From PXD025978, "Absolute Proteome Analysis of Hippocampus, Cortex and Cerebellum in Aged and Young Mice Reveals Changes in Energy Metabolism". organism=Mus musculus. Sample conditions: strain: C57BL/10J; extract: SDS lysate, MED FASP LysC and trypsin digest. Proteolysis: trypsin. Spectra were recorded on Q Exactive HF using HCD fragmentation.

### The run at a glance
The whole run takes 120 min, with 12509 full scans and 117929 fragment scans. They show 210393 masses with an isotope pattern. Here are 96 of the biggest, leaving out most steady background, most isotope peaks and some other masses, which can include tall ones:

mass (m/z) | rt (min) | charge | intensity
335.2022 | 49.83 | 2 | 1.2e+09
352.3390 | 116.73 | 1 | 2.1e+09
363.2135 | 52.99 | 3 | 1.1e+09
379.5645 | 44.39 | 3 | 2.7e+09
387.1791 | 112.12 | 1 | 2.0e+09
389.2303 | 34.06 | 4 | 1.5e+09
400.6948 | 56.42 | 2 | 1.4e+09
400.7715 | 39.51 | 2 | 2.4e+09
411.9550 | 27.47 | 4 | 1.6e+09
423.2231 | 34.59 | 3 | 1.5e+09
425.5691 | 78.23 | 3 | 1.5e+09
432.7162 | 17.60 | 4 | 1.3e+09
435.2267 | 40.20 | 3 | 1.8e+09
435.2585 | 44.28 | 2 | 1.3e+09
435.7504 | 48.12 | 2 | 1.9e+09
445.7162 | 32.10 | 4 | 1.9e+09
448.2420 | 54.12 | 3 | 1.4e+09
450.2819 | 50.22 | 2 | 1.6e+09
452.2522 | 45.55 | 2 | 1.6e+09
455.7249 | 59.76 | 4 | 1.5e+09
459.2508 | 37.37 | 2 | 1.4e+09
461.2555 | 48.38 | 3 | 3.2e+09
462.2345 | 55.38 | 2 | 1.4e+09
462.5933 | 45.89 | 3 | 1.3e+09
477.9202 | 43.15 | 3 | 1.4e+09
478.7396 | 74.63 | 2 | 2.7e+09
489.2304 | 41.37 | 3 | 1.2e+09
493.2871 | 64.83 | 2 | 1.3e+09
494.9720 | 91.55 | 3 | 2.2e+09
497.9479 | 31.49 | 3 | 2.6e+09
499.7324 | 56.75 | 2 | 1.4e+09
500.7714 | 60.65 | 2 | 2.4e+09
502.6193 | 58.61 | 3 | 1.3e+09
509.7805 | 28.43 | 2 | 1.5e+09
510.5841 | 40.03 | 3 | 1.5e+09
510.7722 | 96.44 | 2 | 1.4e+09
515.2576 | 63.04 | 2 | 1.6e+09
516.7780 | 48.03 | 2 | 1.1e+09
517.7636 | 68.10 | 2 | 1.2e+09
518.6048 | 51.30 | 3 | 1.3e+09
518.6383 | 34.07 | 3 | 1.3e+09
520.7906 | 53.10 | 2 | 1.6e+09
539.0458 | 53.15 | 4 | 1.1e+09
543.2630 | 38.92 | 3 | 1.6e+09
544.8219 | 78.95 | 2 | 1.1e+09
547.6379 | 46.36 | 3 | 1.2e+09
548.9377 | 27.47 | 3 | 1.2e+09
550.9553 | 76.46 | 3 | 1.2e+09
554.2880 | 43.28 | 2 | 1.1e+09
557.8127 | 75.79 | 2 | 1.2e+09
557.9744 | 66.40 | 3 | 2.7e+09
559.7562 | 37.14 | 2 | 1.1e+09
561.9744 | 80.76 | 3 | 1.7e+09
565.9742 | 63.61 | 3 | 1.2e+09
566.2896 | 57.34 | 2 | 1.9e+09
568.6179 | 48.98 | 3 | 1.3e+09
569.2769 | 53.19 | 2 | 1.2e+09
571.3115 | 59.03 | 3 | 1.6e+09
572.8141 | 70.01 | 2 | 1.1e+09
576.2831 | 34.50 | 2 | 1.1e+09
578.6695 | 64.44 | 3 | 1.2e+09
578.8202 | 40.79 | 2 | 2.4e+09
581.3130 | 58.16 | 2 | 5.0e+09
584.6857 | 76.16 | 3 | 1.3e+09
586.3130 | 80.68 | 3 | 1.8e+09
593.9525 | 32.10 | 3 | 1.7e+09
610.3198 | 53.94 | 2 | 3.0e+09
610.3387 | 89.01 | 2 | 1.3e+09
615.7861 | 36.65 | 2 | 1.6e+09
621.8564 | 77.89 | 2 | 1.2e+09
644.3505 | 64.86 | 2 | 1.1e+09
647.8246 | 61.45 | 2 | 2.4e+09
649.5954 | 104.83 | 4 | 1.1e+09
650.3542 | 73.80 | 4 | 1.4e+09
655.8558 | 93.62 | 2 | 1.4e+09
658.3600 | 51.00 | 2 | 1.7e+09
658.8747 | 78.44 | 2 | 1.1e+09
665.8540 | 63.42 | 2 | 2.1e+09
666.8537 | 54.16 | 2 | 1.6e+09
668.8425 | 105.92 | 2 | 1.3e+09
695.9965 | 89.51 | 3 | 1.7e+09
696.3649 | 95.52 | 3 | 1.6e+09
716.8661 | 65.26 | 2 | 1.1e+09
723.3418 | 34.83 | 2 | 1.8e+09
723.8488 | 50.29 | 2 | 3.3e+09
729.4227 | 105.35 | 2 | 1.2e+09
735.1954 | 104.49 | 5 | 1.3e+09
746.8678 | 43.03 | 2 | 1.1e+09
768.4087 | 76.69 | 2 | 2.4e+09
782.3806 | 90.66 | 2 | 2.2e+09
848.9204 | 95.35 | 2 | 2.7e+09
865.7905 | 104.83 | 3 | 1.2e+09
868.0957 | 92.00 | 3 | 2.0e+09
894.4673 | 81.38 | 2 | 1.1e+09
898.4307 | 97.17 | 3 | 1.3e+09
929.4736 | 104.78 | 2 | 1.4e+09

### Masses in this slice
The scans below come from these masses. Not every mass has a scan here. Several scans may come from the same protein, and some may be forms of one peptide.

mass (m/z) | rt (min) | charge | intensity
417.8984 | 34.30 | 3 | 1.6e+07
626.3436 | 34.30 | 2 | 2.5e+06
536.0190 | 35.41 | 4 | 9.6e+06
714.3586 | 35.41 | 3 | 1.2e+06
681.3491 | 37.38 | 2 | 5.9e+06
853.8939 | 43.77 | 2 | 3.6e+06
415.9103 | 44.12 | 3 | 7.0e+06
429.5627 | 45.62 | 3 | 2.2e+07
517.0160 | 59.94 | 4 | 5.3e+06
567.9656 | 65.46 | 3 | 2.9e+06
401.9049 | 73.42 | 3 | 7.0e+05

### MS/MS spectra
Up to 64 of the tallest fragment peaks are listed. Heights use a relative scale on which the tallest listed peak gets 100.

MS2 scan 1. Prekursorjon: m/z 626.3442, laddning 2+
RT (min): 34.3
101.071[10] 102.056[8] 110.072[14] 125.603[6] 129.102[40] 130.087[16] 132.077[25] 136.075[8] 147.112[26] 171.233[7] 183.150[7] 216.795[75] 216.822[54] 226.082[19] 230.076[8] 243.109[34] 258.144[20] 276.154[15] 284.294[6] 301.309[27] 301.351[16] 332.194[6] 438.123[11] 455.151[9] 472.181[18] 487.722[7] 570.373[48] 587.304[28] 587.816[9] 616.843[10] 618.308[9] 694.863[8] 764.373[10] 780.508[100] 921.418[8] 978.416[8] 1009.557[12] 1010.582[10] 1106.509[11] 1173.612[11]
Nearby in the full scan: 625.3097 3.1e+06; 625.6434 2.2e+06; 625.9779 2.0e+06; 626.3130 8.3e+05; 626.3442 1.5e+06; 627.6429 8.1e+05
Matched peaks: 147.112 = y1 +K | 570.373 = y5 | 780.508 = y7 +PL | 243.109 = b2 +NQ | 472.181 = b4 +ND | 129.102 = y1-H2O | 130.087 = y1-NH3 | 226.082 = b2-NH3 | 455.151 = b4-NH3 | 101.071 = imm Q
Interpretation: NQNDPLPGRIK, 0.85

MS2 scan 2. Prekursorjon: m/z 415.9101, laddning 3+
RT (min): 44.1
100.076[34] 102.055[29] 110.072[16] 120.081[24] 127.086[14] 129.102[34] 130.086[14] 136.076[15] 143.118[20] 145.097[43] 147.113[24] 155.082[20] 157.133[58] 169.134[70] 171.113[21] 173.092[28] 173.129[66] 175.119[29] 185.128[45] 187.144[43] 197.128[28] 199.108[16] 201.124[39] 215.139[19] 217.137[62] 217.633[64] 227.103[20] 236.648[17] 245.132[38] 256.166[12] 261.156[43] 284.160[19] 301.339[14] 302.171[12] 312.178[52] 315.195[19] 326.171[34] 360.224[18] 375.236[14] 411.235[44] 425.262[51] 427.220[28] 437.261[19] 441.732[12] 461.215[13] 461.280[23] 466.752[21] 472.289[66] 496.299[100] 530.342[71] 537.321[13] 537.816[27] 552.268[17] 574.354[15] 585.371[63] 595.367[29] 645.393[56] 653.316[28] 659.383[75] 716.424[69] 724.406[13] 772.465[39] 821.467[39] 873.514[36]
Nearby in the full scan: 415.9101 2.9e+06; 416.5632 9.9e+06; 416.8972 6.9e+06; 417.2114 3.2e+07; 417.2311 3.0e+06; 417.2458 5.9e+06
Matched peaks: 147.113 = y1 +K | 530.342 = y5 | 659.383 = y6 +E | 772.465 = y7 +L | 873.514 = y8 +T | 437.261 = y8²⁺ | 537.321 = y10²⁺ +SL | 173.092 = b2 +AT | 129.102 = y1-H2O | 130.086 = y1-NH3 | 155.082 = b2-H2O | 145.097 = a2 | 102.055 = imm E
Interpretation: ATSLTLEGGRLK, 0.99
Probable second peptide in the scan: TPVEPEVAIHR/3 at m/z 416.56, with 175.119 = y1 | 199.108 = b2 | 312.178 = y2 | 425.262 = y3 | 427.220 = b4 | 496.299 = y4 | 595.367 = y5 | 653.316 = b6 | 724.406 = y6 | 821.467 = y7

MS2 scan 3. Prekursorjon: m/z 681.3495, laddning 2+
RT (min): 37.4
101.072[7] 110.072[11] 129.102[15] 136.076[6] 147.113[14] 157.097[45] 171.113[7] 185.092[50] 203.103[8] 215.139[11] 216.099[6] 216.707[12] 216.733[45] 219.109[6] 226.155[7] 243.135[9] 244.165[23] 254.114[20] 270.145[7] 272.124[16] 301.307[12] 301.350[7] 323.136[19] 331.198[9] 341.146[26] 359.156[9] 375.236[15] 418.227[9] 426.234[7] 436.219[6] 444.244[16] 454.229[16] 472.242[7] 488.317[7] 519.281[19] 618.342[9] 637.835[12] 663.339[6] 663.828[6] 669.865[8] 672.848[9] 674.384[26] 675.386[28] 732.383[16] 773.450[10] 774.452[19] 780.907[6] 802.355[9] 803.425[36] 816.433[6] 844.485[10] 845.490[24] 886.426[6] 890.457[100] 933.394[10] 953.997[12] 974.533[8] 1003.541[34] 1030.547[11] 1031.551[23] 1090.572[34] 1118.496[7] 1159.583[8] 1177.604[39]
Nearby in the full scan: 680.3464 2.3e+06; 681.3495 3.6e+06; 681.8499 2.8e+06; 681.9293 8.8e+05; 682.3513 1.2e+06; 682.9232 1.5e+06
Matched peaks: 147.113 = y1 +K | 244.165 = y2 +P | 331.198 = y3 +S | 418.227 = y4 +S | 519.281 = y5 +T | 618.342 = y6 +V | 732.383 = y7 +N | 803.425 = y8 +A | 890.457 = y9 +S | 1003.541 = y10 +L | 1090.572 = y11 +S | 1177.604 = y12 +S | 637.835 = y13²⁺ +P | 185.092 = b2 +SP | 272.124 = b3 +S | 359.156 = b4 +S | 472.242 = b5 +L | 129.102 = y1-H2O | 226.155 = y2-H2O | 254.114 = b3-H2O | 341.146 = b4-H2O | 454.229 = b5-H2O | 157.097 = a2 | 444.244 = a5
Interpretation: SPSSLSANVTSSPK, 0.99

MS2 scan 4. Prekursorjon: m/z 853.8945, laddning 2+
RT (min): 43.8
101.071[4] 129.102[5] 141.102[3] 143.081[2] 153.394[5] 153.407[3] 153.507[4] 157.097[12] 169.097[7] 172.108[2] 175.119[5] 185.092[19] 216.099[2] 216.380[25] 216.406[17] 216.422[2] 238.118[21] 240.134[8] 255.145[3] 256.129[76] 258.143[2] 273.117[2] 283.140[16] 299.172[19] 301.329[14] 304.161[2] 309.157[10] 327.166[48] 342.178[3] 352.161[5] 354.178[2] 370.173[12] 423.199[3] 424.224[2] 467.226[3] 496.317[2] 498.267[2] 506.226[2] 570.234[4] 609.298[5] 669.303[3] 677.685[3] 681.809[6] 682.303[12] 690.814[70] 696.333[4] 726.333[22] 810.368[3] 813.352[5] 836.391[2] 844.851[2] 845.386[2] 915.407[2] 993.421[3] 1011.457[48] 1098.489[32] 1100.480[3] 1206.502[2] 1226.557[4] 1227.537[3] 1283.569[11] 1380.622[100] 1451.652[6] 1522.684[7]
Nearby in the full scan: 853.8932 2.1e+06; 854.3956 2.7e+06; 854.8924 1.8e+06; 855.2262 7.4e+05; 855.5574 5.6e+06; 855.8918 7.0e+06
Matched peaks: 175.119 = y1 +R | 304.161 = y2 +E | 467.226 = y3 +Y | 570.234 = y4 +C | 669.303 = y5 +V | 813.352 = y7 +GS | 1011.457 = y9 +PT | 506.226 = y9²⁺ | 1098.489 = y10 +S | 1226.557 = y11 +Q | 1283.569 = y12 +G | 1380.622 = y13 +P | 690.814 = y13²⁺ | 1451.652 = y14 +A | 726.333 = y14²⁺ | 1522.684 = y15 +A | 185.092 = b2 +SP | 256.129 = b3 +A | 327.166 = b4 +A | 424.224 = b5 +P | 609.298 = b7 +GQ | 696.333 = b8 +S | 681.809 = y13-H2O²⁺ | 682.303 = y13-NH3²⁺ | 238.118 = b3-H2O | 309.157 = b4-H2O | 157.097 = a2 | 299.172 = a4 | 845.386 = p-NH3²⁺ | 141.102 = int PA-CO | 143.081 = int AA | 169.097 = int PA | 216.099 = int QS | 240.134 = int PAA | 273.117 = int GQS | 283.140 = int PGQ | 354.178 = int APGQ | 370.173 = int PGQS | 101.071 = imm Q
Interpretation: SPAAPGQSPTGSVCYER, 0.99

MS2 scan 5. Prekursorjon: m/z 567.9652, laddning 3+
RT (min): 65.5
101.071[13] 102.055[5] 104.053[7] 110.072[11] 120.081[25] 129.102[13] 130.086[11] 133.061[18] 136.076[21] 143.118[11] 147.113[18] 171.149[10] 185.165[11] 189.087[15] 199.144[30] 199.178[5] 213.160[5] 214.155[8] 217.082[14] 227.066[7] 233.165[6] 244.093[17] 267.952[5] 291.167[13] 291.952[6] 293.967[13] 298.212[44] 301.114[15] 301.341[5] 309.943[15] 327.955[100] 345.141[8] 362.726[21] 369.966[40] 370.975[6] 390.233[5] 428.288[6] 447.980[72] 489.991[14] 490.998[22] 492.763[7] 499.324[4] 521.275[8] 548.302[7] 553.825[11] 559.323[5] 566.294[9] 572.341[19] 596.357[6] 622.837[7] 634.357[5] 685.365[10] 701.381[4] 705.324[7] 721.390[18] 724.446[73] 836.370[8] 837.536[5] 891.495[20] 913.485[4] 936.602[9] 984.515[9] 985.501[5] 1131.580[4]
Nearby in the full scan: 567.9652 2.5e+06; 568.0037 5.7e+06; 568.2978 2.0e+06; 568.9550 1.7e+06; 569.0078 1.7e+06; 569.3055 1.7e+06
Matched peaks: 147.113 = y1 +K | 548.302 = y5 | 685.365 = y6 +H | 913.485 = y8 +EV | 984.515 = y9 +A | 492.763 = y9²⁺ | 1131.580 = y10 +F | 566.294 = y10²⁺ | 622.837 = y11²⁺ +L | 217.082 = b2 +SE | 345.141 = b3 +Q | 129.102 = y1-H2O | 130.086 = y1-NH3 | 189.087 = a2 | 101.071 = imm Q | 102.055 = imm E | 110.072 = imm H | 120.081 = imm F
Interpretation: SEQILFAEVHSSNIK, 0.99
Probable second peptide in the scan: DQGLSIMVSGK/2 at m/z 567.79, with 244.093 = b2 | 291.167 = y3 | 301.114 = b3 | 390.233 = y4 | 521.275 = y5 | 634.357 = y6 | 721.390 = y7 | 891.495 = y9

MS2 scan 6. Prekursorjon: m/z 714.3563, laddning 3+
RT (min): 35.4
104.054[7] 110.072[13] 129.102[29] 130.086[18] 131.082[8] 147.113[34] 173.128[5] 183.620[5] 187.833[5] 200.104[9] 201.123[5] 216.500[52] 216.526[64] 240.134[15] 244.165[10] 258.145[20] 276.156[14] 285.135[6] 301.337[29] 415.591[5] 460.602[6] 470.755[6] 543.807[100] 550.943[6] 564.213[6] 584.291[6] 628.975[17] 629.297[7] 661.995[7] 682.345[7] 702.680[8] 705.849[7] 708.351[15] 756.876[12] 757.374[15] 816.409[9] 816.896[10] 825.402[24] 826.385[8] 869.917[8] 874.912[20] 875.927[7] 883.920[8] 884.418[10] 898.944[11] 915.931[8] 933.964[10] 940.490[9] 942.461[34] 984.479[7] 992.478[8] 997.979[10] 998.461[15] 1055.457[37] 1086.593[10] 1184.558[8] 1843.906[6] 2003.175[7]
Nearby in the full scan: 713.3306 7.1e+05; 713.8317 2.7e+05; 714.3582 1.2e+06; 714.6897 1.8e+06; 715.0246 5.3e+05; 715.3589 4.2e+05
Matched peaks: 147.113 = y1 +K | 276.156 = y2 +E | 543.807 = y9²⁺ | 756.876 = y13²⁺ | 825.402 = y14²⁺ +H | 898.944 = y15²⁺ +F | 942.461 = y16²⁺ +S | 258.145 = b3 +GTV | 629.297 = b6 +SFH | 1055.457 = b10 | 883.920 = b16²⁺ | 997.979 = b18²⁺ +VE | 129.102 = y1-H2O | 130.086 = y1-NH3 | 816.409 = y14-H2O²⁺ | 816.896 = y14-NH3²⁺ | 240.134 = b3-H2O | 874.912 = b16-H2O²⁺ | 131.082 = a2 | 708.351 = p-H2O³⁺ | 173.128 = int TV-CO | 201.123 = int TV | 285.135 = int FH | 110.072 = imm H | 757.374 = y13²⁺ 13C | 884.418 = b16²⁺ 13C
Interpretation: GTVSFHSHSDHRFLGTVEK, 0.90

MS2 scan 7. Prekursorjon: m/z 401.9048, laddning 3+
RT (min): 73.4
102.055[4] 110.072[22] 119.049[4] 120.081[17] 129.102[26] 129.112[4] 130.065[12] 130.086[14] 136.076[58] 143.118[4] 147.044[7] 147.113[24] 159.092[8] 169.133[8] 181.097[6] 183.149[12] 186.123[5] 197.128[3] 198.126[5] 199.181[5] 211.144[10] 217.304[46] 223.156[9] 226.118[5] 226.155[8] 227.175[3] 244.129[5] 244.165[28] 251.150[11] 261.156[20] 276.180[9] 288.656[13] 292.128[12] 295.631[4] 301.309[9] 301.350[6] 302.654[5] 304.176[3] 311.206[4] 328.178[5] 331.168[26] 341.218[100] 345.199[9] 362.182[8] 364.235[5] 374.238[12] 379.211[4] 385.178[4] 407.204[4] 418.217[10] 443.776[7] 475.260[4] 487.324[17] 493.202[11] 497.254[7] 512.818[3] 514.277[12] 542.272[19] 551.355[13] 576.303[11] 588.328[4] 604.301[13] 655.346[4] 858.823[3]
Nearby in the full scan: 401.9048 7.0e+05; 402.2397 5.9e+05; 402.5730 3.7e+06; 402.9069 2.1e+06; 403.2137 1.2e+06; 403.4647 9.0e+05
Matched peaks: 147.113 = y1 +K | 261.156 = y2 +N | 374.238 = y3 +L | 487.324 = y4 +L | 244.165 = y4²⁺ | 304.176 = b2 +FR | 418.217 = b3 +N | 604.301 = b4 +W | 302.654 = b4²⁺ | 129.102 = y1-H2O | 130.086 = y1-NH3 | 244.129 = y2-NH3 | 276.180 = a2 | 576.303 = a4 | 341.218 = int LLN | 120.081 = imm F | 129.112 = imm R | 159.092 = imm W
Interpretation: FRNWLLLNK, 0.99

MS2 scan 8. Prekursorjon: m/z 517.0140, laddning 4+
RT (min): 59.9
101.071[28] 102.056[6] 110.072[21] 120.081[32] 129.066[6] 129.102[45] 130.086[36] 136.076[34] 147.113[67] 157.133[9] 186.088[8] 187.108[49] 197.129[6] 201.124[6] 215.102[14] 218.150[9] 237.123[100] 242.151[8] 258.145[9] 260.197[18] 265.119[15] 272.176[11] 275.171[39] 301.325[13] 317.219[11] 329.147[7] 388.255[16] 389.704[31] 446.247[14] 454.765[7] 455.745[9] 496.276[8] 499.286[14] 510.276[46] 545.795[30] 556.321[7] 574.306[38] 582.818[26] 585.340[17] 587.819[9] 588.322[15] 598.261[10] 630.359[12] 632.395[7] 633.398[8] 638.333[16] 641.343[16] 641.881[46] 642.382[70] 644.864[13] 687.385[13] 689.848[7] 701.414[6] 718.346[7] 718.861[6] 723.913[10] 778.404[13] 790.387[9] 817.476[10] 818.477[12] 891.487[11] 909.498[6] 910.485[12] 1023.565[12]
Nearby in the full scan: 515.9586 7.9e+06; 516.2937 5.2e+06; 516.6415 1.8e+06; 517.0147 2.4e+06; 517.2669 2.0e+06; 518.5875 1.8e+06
Matched peaks: -
Interpretation: not identified

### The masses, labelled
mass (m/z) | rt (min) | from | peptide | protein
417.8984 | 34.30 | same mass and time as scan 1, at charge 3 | NQNDPLPGRIK | Csde1
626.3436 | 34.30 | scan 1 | NQNDPLPGRIK | Csde1
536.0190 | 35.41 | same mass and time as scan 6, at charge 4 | GTVSFHSHSDHRFLGTVEK | Csde1
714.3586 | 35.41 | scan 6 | GTVSFHSHSDHRFLGTVEK | Csde1
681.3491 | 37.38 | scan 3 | SPSSLSANVTSSPK | Usp32
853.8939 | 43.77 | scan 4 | SPAAPGQSPTGSVCYER | Csde1
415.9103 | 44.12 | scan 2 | ATSLTLEGGRLK | Usp32
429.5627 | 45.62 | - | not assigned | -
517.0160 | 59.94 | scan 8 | not assigned | -
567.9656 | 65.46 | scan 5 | SEQILFAEVHSSNIK | Usp32
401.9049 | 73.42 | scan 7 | FRNWLLLNK | Usp32

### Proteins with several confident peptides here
- Scans 1, 4 and 6: 3 peptides of Cold shock domain-containing protein E1 (Csde1, Q91W50). These scans cover residues 116-132, 278-288 and 416-434 of its 798 residues.
- Scans 2, 3, 5 and 7: 4 peptides of Ubiquitin carboxyl-terminal hydrolase 32 (Usp32, F8VPZ3). These scans cover residues 146-154, 537-548, 961-975 and 1361-1374 of its 1604 residues.